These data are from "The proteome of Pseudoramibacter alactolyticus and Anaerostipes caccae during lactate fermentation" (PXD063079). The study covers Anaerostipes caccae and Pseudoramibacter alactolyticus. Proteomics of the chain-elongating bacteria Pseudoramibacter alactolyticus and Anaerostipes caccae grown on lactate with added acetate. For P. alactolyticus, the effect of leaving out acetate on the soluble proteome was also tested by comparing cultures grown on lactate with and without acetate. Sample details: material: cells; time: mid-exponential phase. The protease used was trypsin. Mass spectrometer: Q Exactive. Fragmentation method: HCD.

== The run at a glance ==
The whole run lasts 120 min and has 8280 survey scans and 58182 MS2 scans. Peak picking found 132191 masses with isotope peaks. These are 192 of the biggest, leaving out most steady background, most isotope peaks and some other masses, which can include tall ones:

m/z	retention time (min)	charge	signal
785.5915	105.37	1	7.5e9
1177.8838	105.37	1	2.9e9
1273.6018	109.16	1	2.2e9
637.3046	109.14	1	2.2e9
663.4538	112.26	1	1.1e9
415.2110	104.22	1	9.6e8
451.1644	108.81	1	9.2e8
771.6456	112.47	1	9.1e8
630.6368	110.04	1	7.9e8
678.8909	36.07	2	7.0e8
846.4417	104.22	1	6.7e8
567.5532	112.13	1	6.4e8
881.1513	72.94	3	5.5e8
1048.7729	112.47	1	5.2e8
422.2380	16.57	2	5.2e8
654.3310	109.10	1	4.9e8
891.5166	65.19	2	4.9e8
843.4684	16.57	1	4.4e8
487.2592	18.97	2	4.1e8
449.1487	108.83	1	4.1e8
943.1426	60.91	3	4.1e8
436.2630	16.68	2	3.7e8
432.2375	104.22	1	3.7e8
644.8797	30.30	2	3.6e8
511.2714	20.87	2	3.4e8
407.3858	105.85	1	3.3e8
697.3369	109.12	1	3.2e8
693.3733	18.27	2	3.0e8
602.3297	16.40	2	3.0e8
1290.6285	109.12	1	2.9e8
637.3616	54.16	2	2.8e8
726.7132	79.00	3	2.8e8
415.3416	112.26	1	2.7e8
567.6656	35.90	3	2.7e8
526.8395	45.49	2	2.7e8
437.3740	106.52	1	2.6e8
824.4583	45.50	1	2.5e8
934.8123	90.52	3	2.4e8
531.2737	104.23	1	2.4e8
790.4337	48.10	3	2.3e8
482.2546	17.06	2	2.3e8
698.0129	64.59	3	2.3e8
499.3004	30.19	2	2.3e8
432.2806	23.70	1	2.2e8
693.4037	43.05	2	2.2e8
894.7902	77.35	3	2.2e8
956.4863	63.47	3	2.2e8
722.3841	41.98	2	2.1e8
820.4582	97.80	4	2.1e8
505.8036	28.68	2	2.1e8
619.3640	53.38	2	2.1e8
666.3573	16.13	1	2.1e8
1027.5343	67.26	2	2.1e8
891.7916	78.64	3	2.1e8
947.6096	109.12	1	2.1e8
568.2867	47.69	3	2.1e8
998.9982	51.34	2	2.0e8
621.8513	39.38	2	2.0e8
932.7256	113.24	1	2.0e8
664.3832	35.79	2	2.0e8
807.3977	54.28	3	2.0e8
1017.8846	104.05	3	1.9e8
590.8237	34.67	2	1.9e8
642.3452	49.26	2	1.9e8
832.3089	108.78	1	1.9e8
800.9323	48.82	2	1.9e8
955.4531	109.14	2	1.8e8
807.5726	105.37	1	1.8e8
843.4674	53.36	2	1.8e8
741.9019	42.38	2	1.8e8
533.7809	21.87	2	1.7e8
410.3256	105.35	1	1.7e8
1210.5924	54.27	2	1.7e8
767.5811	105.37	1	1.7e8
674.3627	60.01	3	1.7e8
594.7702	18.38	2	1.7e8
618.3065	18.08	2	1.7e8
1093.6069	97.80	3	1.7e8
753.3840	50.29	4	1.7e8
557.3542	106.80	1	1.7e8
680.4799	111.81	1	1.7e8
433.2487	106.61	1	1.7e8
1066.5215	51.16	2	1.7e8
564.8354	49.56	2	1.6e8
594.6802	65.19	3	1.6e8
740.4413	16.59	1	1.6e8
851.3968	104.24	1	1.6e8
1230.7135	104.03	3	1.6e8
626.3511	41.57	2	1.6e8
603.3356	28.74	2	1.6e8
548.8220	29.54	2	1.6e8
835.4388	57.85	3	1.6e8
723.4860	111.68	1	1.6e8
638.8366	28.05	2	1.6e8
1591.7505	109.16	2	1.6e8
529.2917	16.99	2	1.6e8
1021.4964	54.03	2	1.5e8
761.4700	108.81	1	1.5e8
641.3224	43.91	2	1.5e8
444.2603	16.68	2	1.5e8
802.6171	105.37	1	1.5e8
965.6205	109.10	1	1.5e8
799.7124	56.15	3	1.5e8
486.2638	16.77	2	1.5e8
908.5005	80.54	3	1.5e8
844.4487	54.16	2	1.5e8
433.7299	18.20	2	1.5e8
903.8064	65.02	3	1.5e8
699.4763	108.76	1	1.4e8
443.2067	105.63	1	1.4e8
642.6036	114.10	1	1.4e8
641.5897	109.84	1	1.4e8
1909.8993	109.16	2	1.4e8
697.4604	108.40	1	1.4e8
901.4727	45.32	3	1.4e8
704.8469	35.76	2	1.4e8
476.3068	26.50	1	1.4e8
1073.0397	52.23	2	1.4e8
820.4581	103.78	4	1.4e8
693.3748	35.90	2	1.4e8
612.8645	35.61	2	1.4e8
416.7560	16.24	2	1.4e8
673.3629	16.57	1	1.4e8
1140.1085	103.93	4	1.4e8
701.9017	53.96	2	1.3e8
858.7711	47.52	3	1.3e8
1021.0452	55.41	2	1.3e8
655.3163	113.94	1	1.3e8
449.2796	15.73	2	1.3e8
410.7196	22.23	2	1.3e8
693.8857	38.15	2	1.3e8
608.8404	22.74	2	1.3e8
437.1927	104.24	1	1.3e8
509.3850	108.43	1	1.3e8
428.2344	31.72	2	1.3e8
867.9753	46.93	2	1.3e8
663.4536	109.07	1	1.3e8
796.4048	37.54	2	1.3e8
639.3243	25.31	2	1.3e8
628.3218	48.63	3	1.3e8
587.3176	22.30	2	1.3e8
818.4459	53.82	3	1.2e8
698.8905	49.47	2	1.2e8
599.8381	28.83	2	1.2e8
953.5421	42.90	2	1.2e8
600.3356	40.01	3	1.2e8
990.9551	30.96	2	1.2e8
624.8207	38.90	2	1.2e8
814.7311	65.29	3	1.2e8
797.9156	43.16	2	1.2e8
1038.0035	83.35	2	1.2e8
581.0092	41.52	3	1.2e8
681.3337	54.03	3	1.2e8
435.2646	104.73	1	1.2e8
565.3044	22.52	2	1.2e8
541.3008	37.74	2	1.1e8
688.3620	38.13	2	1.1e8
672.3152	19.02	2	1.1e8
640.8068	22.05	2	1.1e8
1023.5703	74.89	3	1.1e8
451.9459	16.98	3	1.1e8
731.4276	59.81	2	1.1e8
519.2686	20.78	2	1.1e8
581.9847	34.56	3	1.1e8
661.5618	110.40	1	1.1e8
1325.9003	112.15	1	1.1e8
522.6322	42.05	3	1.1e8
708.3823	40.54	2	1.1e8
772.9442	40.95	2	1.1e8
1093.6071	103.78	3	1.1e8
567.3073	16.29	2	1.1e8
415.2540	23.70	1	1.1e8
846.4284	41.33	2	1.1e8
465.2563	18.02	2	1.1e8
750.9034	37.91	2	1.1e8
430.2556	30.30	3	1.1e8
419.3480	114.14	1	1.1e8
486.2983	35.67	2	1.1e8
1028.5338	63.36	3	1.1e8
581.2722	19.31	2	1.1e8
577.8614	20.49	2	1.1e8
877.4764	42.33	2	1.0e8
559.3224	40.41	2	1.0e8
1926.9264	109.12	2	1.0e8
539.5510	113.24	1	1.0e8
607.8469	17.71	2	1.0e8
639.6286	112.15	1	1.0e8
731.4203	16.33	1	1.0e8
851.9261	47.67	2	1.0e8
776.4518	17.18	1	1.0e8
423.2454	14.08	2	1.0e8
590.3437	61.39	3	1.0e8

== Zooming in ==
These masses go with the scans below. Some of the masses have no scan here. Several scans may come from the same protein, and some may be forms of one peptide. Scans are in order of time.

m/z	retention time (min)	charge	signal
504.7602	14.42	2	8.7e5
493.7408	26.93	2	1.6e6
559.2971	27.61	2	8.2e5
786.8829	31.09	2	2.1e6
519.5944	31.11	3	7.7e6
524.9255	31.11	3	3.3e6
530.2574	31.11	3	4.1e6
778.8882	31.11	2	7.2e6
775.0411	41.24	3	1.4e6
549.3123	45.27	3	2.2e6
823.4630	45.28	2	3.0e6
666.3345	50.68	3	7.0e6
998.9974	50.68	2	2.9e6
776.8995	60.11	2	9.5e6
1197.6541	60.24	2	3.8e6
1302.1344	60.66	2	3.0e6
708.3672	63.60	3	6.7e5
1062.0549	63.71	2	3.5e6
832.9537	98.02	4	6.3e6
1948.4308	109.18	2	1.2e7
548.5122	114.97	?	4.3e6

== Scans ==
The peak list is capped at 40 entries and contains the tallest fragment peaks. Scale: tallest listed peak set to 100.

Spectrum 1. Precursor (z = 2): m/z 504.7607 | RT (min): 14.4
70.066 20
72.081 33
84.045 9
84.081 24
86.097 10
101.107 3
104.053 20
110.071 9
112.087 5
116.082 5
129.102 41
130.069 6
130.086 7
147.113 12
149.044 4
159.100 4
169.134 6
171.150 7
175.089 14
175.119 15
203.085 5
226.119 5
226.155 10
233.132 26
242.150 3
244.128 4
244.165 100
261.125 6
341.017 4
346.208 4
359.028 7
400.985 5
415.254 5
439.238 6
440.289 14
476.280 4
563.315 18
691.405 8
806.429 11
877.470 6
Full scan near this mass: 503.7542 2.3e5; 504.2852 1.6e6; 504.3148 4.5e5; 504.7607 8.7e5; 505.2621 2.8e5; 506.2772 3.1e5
Sequences that fit:
  MADKSTSLR (95%)
Source protein: Cell division protein FtsZ (ftsZ, E6MGC4)
Peak assignments: 84.08 imm K-NH3, 86.10 imm L/I, 101.11 imm K, 104.05 imm M, 112.09 imm R-NH3, 175.09 a2, 175.12 y1, 203.09 b2, 346.21 y6++, 439.24 y8++, 476.28 y4, 563.32 y5, 691.41 y6, 806.43 y7, 877.47 y8

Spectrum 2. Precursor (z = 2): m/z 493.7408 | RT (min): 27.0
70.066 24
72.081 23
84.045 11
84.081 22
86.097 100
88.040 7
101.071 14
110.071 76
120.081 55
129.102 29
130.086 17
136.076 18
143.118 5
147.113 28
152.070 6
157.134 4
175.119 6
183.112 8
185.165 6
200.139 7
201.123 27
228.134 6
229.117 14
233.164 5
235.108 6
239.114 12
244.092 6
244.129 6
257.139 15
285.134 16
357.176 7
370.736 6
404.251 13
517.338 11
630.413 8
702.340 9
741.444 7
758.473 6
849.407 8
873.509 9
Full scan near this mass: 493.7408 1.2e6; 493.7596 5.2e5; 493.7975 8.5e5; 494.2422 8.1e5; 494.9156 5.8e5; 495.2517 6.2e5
Sequences that fit:
  HFSFSSFK (90%)
Source protein: Penicillin-binding protein 1A (HMP0721_0400, E6MEG7)
Peak assignments: 84.08 imm K-NH3, 110.07 imm H, 120.08 imm F, 129.10 y1-H2O, 130.09 y1-NH3, 147.11 y1, 257.14 a2, 285.13 b2, 702.34 y6, 849.41 y7

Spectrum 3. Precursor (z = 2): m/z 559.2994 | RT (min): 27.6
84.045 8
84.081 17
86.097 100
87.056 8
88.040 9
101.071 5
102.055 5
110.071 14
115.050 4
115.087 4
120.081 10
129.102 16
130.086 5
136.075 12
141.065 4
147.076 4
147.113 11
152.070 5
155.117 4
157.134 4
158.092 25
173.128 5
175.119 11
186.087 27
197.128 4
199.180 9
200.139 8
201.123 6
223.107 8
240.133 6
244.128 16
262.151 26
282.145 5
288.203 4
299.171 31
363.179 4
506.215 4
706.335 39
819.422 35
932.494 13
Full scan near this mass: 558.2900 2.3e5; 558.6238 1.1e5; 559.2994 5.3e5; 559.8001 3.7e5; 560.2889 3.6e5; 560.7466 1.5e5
Sequences that fit:
  NALISIEDSR (99%)
Source protein: Penicillin-binding protein 1A (HMP0721_0400, E6MEG7)
Peak assignments: 84.05 imm E-H2O, 86.10 imm L/I, 87.06 a1, 88.04 imm D, 102.06 imm E, 158.09 a2, 173.13 IS-CO internal, 175.12 y1, 186.09 b2, 201.12 IS internal, 262.15 y2, 282.15 b3-NH3, 299.17 b3, 506.22 y4, 706.34 y6, 819.42 y7, 932.49 y8

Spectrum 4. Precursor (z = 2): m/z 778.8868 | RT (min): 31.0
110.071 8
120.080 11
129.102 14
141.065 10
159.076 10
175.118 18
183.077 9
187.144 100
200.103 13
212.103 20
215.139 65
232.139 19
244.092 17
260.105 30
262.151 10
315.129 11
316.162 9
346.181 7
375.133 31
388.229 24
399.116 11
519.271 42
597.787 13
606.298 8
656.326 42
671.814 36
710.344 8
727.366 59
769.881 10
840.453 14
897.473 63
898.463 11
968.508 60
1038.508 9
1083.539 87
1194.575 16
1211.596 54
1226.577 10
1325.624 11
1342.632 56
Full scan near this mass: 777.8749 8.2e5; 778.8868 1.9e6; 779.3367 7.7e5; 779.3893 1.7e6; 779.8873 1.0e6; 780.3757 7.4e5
Sequences that fit:
  TIMQDAGLAHMGVGR (99%)
Source protein: Cell division protein FtsZ (ftsZ, E6MGC4)
Peak assignments: 110.07 imm H, 175.12 y1, 187.14 a2, 215.14 b2, 232.14 y2, 244.09 QD internal, 260.11 MQ internal, 315.13 QDA internal, 346.18 b3, 375.13 MQD internal, 388.23 y4, 519.27 y5, 597.79 y12-NH3++, 606.30 y12++, 656.33 y6, 671.81 y13++, 710.34 y7-NH3, 727.37 y7, 769.88 precursor-H2O++, 840.45 y8, 897.47 y9, 968.51 y10, 1038.51 b10, 1083.54 y11, 1194.58 y12-NH3, 1211.60 y12, 1226.58 b12, 1325.62 b13, 1342.63 y13

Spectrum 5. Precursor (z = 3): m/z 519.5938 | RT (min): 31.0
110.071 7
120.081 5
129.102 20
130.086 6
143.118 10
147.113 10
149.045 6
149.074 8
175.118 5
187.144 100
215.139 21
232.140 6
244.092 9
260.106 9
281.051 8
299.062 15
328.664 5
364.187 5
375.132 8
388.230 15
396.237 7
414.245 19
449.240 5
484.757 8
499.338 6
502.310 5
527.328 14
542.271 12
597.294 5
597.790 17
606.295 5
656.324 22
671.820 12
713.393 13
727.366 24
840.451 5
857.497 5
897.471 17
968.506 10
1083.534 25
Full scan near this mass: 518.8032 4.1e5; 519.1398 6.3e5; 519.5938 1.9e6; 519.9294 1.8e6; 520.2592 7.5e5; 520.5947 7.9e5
Same neutral mass as scan 4, in a different charge state and at about the same time. Shared peaks include scan 4's y6, y7, y8, y9, y10, y11, y12++ and y13++.
Sequences that fit:
  TIMQDAGLAHMGVGR (99%)
Source protein: Cell division protein FtsZ (ftsZ, E6MGC4)
Peak assignments: 110.07 imm H, 175.12 y1, 187.14 a2, 215.14 b2, 232.14 y2, 244.09 QD internal, 260.11 MQ internal, 328.66 y6++, 364.19 y7++, 375.13 MQD internal, 388.23 y4, 449.24 y9++, 484.76 y10++, 542.27 y11++, 597.29 y12-H2O++, 597.79 y12-NH3++, 606.30 y12++, 656.32 y6, 671.82 y13++, 727.37 y7, 840.45 y8, 897.47 y9, 968.51 y10, 1083.53 y11

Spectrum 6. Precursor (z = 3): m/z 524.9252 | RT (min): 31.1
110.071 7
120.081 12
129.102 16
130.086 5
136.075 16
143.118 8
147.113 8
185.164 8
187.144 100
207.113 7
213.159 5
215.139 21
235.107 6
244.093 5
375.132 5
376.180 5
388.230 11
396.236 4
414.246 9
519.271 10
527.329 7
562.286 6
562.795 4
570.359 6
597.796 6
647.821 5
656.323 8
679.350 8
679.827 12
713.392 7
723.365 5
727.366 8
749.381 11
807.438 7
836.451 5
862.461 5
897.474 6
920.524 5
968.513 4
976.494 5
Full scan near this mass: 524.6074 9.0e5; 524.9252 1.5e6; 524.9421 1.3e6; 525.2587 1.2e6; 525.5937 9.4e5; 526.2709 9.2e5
Against scan 5, the neutral mass is about 15.99 Da heavier. Shared peaks include that scan's b2, y4, y6, y7, y9 and y10.
Sequences that fit:
  TIM[Oxidation]QDAGLAHMGVGR (99%)
Source protein: Cell division protein FtsZ (ftsZ, E6MGC4)
Peak assignments: 110.07 imm H, 187.14 a2, 215.14 b2, 244.09 QD internal, 388.23 y4, 519.27 y5, 656.32 y6, 727.37 y7, 897.47 y9, 968.51 y10

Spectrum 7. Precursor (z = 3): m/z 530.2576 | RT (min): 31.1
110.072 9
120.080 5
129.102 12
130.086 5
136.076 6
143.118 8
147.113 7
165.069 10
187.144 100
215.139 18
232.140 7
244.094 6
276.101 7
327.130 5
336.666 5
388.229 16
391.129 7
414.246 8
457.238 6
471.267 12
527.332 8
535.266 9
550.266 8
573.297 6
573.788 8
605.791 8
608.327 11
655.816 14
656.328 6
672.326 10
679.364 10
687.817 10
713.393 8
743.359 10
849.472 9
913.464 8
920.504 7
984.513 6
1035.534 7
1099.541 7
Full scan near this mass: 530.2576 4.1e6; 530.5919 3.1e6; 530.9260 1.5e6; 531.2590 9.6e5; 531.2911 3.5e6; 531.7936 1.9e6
Against scan 6, this peptide measures about 16.00 Da heavier. Recurring here: that scan's b2 and y4. Moved by the same mass: that scan's y5 to 535.27, y6 to 672.33, y7 to 743.36, y9 to 913.46, y10 to 984.51.
Sequences that fit:
  TIM[Oxidation]QDAGLAHM[Oxidation]GVGR (99%)
Source protein: Cell division protein FtsZ (ftsZ, E6MGC4)
Peak assignments: 110.07 imm H, 187.14 a2, 215.14 b2, 232.14 y2, 244.09 QD internal, 276.10 M[Oxidation]Q internal, 336.67 y6++, 388.23 y4, 391.13 M[Oxidation]QD internal, 457.24 y9++, 471.27 y5-CH4SO, 535.27 y5, 550.27 y11++, 605.79 y12-NH3++, 608.33 y6-CH4SO, 655.82 y13-CH4SO++, 672.33 y6, 679.36 y7-CH4SO, 687.82 y13++, 743.36 y7, 849.47 y9-CH4SO, 913.46 y9, 920.50 y10-CH4SO, 984.51 y10, 1035.53 y11-CH4SO, 1099.54 y11

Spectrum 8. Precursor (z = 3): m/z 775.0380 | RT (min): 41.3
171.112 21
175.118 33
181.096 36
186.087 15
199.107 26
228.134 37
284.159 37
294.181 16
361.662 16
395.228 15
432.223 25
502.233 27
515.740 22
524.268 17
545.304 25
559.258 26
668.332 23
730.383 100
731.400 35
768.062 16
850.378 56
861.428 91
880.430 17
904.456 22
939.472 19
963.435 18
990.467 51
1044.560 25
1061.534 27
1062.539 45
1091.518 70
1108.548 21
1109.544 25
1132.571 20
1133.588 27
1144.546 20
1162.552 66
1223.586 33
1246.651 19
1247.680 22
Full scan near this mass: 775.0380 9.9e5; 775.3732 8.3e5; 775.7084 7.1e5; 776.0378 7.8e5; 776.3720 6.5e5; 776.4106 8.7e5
Sequences that fit:
  M[Oxidation]PSAVGYQPTLQTEMGALQER (90%)
Source protein: ATP synthase subunit beta (atpD, B0MFM5, Anaerostipes caccae)
Peak assignments: 175.12 y1, 181.10 b2-CH4SO, 228.13 AVG internal, 432.22 y3, 502.23 b5, 545.30 y4, 559.26 b6, 850.38 b8, 1144.55 b11-NH3, 1162.55 y10

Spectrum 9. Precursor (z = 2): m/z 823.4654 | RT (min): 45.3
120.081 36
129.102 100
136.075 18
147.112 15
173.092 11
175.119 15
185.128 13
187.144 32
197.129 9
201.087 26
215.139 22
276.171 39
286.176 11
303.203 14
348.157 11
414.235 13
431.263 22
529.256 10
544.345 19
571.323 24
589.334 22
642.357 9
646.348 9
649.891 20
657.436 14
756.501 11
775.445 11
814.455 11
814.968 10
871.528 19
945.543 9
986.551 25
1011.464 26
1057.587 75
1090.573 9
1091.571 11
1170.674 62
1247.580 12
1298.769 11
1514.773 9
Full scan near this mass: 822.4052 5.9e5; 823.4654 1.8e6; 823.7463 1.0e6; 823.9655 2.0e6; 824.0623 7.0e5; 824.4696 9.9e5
Sequences that fit:
  EAFKLADDVLLQGVK (99%)
Source protein: Cell division protein FtsZ (ftsZ, E6MGC4)
Peak assignments: 120.08 imm F, 129.10 y1-H2O, 147.11 y1, 173.09 a2, 185.13 LA internal, 201.09 b2, 276.17 FK internal, 286.18 y3-NH3, 303.20 y3, 348.16 b3, 414.24 y4-NH3, 431.26 y4, 544.35 y5, 571.32 b5-H2O, 589.33 b5, 642.36 b6-H2O, 649.89 y12++, 657.44 y6, 756.50 y7, 814.46 precursor-H2O++, 871.53 y8, 986.55 y9, 1057.59 y10, 1170.67 y11, 1298.77 y12

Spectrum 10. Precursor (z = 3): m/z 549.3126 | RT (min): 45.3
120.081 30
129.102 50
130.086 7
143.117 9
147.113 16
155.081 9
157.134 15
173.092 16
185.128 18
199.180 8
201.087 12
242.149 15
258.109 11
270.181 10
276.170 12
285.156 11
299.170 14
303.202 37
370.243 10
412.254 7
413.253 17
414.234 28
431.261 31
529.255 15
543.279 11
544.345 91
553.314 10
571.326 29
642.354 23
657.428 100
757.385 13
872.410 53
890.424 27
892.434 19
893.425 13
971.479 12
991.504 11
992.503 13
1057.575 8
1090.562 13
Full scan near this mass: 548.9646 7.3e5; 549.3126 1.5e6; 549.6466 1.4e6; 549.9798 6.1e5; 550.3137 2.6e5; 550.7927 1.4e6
Same neutral mass as scan 9, in a different charge state and at about the same time. Recurring here: that scan's b2, y1, y3, y4, y5 and y6.
Sequences that fit:
  EAFKLADDVLLQGVK (99%)
Source protein: Cell division protein FtsZ (ftsZ, E6MGC4)
Peak assignments: 120.08 imm F, 129.10 y1-H2O, 130.09 y1-NH3, 147.11 y1, 157.13 LA-CO internal, 173.09 a2, 185.13 LA internal, 201.09 b2, 242.15 LQ internal, 276.17 FK internal, 285.16 QGV internal, 299.17 LQG internal, 303.20 y3, 370.24 y7-NH3++, 412.25 LLQG internal, 413.25 y4-H2O, 414.23 y4-NH3, 431.26 y4, 543.28 b10-NH3++, 544.35 y5, 571.33 b5-H2O, 642.35 b6-H2O, 657.43 y6, 757.39 b7-H2O, 872.41 b8-H2O, 890.42 b8, 971.48 b9-H2O

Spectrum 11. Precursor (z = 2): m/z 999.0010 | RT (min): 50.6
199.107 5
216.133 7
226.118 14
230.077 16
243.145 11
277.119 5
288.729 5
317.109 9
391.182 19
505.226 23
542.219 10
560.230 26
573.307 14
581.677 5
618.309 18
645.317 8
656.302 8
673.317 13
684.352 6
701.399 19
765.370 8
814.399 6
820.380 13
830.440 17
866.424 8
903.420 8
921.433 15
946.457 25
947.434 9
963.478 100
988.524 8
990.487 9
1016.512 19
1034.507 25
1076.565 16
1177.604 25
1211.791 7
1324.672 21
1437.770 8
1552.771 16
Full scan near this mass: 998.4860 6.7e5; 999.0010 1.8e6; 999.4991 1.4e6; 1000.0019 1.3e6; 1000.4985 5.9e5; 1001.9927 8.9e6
Sequences that fit:
  NDSKDLFTIPTFLNKED (99%)
Source protein: Cell division protein FtsZ (ftsZ, E6MGC4)
Peak assignments: 199.11 PT internal, 216.13 SK internal, 230.08 b2, 243.15 NK internal, 317.11 b3, 391.18 y3, 505.23 y4, 542.22 b5-H2O, 560.23 b5, 618.31 y5, 645.32 a6, 673.32 b6, 701.40 PTFLNK internal, 765.37 y6, 820.38 b7, 866.42 y7, 903.42 b8-H2O, 921.43 b8, 946.46 y8-NH3, 963.48 y8, 990.49 precursor-NH3++, 1016.51 b9-H2O, 1034.51 b9, 1076.57 y9, 1177.60 y10, 1324.67 y11, 1437.77 y12, 1552.77 y13

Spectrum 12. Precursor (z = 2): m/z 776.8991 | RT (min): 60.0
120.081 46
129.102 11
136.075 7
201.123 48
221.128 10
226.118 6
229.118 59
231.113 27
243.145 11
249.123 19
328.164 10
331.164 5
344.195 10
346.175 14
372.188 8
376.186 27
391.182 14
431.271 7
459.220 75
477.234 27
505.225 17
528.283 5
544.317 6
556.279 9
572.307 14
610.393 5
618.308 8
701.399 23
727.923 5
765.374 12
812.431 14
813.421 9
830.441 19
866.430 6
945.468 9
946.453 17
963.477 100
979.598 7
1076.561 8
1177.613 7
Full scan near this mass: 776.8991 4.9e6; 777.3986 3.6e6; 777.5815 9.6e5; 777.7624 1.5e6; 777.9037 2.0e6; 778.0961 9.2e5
Compared with scan 11, the neutral mass is about 444.20 Da lighter. The peaks in common include scan 11's y3, y4, y5, y6, y7, y8, y9 and y10. Moved by the same mass: that scan's b6 to 229.12 (b2 here), b7 to 376.19 (b3 here), b8 to 477.23 (b4 here).
Sequences that fit:
  DLFTIPTFLNKED (99%)
Source protein: Cell division protein FtsZ (ftsZ, E6MGC4)
Peak assignments: 120.08 imm F, 201.12 a2, 221.13 FT-CO internal, 229.12 b2, 231.11 FT-H2O internal, 243.15 NK internal, 249.12 FT internal, 328.16 PTF-H2O internal, 346.18 PTF internal, 372.19 NKE internal, 376.19 b3, 391.18 y3, 459.22 b4-H2O, 477.23 b4, 505.23 y4, 572.31 b5-H2O, 618.31 y5, 701.40 PTFLNK internal, 765.37 y6, 866.43 y7, 945.47 y8-H2O, 946.45 y8-NH3, 963.48 y8, 1076.56 y9, 1177.61 y10

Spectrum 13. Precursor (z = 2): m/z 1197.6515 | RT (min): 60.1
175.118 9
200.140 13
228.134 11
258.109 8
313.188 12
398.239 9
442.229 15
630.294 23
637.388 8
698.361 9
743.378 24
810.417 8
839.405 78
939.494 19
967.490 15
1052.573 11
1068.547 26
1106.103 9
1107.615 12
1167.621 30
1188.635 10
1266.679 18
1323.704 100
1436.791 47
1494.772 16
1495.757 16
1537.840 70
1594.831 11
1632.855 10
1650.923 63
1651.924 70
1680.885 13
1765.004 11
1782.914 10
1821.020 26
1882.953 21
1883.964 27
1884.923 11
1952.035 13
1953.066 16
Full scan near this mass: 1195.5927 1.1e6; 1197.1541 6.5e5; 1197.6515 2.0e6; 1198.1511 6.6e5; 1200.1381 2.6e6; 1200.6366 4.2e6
Sequences that fit:
  IAQEMGILTIGVVTKPFSFEGR as its M+1 isotope (99%)
Source protein: Cell division protein FtsZ (ftsZ, E6MGC4)
Peak assignments: 175.12 y1, 258.11 QE internal, 313.19 b3, 442.23 b4, 630.29 b6, 743.38 b7, 839.41 y7, 939.49 b9-H2O, 967.49 y8, 1052.57 b10-H2O, 1068.55 y9, 1167.62 y10, 1188.64 precursor-NH3++, 1266.68 y11, 1323.70 y12, 1436.79 y13, 1537.84 y14, 1650.92 y15, 1651.92 b16, 1821.02 y17, 1952.04 y18

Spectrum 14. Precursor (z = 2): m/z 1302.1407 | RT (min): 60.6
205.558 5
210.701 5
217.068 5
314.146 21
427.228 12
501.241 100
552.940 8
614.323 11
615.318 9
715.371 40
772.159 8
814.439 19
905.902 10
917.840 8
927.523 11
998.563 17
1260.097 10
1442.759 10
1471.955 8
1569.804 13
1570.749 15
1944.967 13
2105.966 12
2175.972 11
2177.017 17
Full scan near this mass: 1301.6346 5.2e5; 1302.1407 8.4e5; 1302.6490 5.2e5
Sequences that fit:
  NAQIAC[Carbamidomethyl]DFLQDNVDALVTIPNDR as its M+1 isotope (70%)
  NAQIAC[Carbamidomethyl]DFLQDN[Deamidated]VDALVTIPNDR (15%)
  something unlisted (15%)
Source protein: Cell division protein FtsZ (ftsZ, E6MGC4)
Peak assignments, assuming the first: 314.15 b3, 427.23 b4, 501.24 y4, 614.32 y5, 715.37 y6, 814.44 y7, 927.52 y8, 998.56 y9, 1569.80 y14, 1944.97 y17

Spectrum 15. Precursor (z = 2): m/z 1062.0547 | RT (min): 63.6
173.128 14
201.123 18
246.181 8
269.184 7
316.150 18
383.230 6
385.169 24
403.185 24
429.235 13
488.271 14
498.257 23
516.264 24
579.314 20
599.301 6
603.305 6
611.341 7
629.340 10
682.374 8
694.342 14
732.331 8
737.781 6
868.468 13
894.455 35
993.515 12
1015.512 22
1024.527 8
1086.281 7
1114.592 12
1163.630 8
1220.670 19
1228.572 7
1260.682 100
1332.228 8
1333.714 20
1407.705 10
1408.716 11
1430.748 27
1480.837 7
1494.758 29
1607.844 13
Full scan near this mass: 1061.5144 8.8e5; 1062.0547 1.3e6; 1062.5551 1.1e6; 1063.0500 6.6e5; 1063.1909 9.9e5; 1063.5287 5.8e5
Sequences that fit:
  SISDLISM[Oxidation]PGLVSLDFADVK (98%)
Source protein: Cell division protein FtsZ (ftsZ, E6MGC4)
Peak assignments: 173.13 a2, 201.12 b2, 246.18 y2, 316.15 ISD internal, 385.17 b4-H2O, 403.19 b4, 429.24 ISDL internal, 488.27 a5, 498.26 b5-H2O, 516.26 b5, 579.31 y5, 611.34 b6-H2O, 629.34 b6, 694.34 y6, 894.46 y8, 993.52 y9, 1163.63 y11, 1260.68 y12, 1407.71 y13, 1408.72 y13 isotope, 1430.75 y14-CH4SO, 1494.76 y14, 1607.84 y15

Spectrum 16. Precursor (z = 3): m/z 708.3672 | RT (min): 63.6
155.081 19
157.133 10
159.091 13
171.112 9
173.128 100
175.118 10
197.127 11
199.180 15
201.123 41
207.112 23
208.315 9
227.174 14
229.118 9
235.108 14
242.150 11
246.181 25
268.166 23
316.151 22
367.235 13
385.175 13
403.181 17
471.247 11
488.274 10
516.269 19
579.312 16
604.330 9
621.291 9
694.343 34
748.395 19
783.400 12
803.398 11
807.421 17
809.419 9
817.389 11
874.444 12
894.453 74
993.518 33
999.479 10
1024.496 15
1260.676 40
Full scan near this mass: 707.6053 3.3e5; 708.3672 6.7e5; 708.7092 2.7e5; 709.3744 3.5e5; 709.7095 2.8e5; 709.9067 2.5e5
The same neutral mass as scan 15, at another charge and at about the same time. Shared peaks include that scan's b4, b5, y2, y5, y6, y8, y9 and y12.
Sequences that fit:
  SISDLISM[Oxidation]PGLVSLDFADVK (99%)
Source protein: Cell division protein FtsZ (ftsZ, E6MGC4)
Peak assignments: 155.08 PG internal, 171.11 GL internal, 173.13 a2, 199.18 LI-CO internal, 201.12 b2, 227.17 LI internal, 229.12 DL internal, 246.18 y2, 268.17 PGL internal, 316.15 ISD internal, 367.24 PGLV internal, 385.18 b4-H2O, 403.18 b4, 516.27 b5, 579.31 y5, 694.34 y6, 807.42 y7, 894.45 y8, 993.52 y9, 999.48 b10-H2O, 1260.68 y12

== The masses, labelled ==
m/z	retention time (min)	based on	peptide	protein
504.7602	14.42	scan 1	MADKSTSLR	ftsZ
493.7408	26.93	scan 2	HFSFSSFK	Penicillin-binding protein 1A (E6MEG7)
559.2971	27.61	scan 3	NALISIEDSR	Penicillin-binding protein 1A (E6MEG7)
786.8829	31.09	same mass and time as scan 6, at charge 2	TIM[Oxidation]QDAGLAHMGVGR	ftsZ
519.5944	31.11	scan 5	TIMQDAGLAHMGVGR	ftsZ
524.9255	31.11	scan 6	TIM[Oxidation]QDAGLAHMGVGR	ftsZ
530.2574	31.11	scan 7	TIM[Oxidation]QDAGLAHM[Oxidation]GVGR	ftsZ
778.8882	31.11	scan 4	TIMQDAGLAHMGVGR	ftsZ
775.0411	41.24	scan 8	M[Oxidation]PSAVGYQPTLQTEMGALQER	atpD
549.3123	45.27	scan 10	EAFKLADDVLLQGVK	ftsZ
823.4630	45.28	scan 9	EAFKLADDVLLQGVK	ftsZ
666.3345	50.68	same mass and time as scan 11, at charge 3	NDSKDLFTIPTFLNKED	ftsZ
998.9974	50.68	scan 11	NDSKDLFTIPTFLNKED	ftsZ
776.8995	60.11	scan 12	DLFTIPTFLNKED	ftsZ
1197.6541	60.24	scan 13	IAQEMGILTIGVVTKPFSFEGR as its M+1 isotope	ftsZ
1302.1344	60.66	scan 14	NAQIAC[Carbamidomethyl]DFLQDNVDALVTIPNDR as its M+1 isotope (uncertain)	ftsZ
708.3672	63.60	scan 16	SISDLISM[Oxidation]PGLVSLDFADVK	ftsZ
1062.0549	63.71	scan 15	SISDLISM[Oxidation]PGLVSLDFADVK	ftsZ
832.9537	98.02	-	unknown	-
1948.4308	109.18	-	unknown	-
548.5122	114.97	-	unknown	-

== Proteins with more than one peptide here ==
- Scans 1, 4, 5, 6, 7, 9, 10, 11, 12, 13, 14, 15 and 16: 8 peptides of Cell division protein FtsZ (ftsZ, E6MGC4). These scans cover residues 120-141, 146-168, 172-230 and 350-366 of its 366 residues.
- Scans 2 and 3: 2 peptides of Penicillin-binding protein 1A (HMP0721_0400, E6MEG7). These scans cover residues 31-38 and 273-282 of its 812 residues.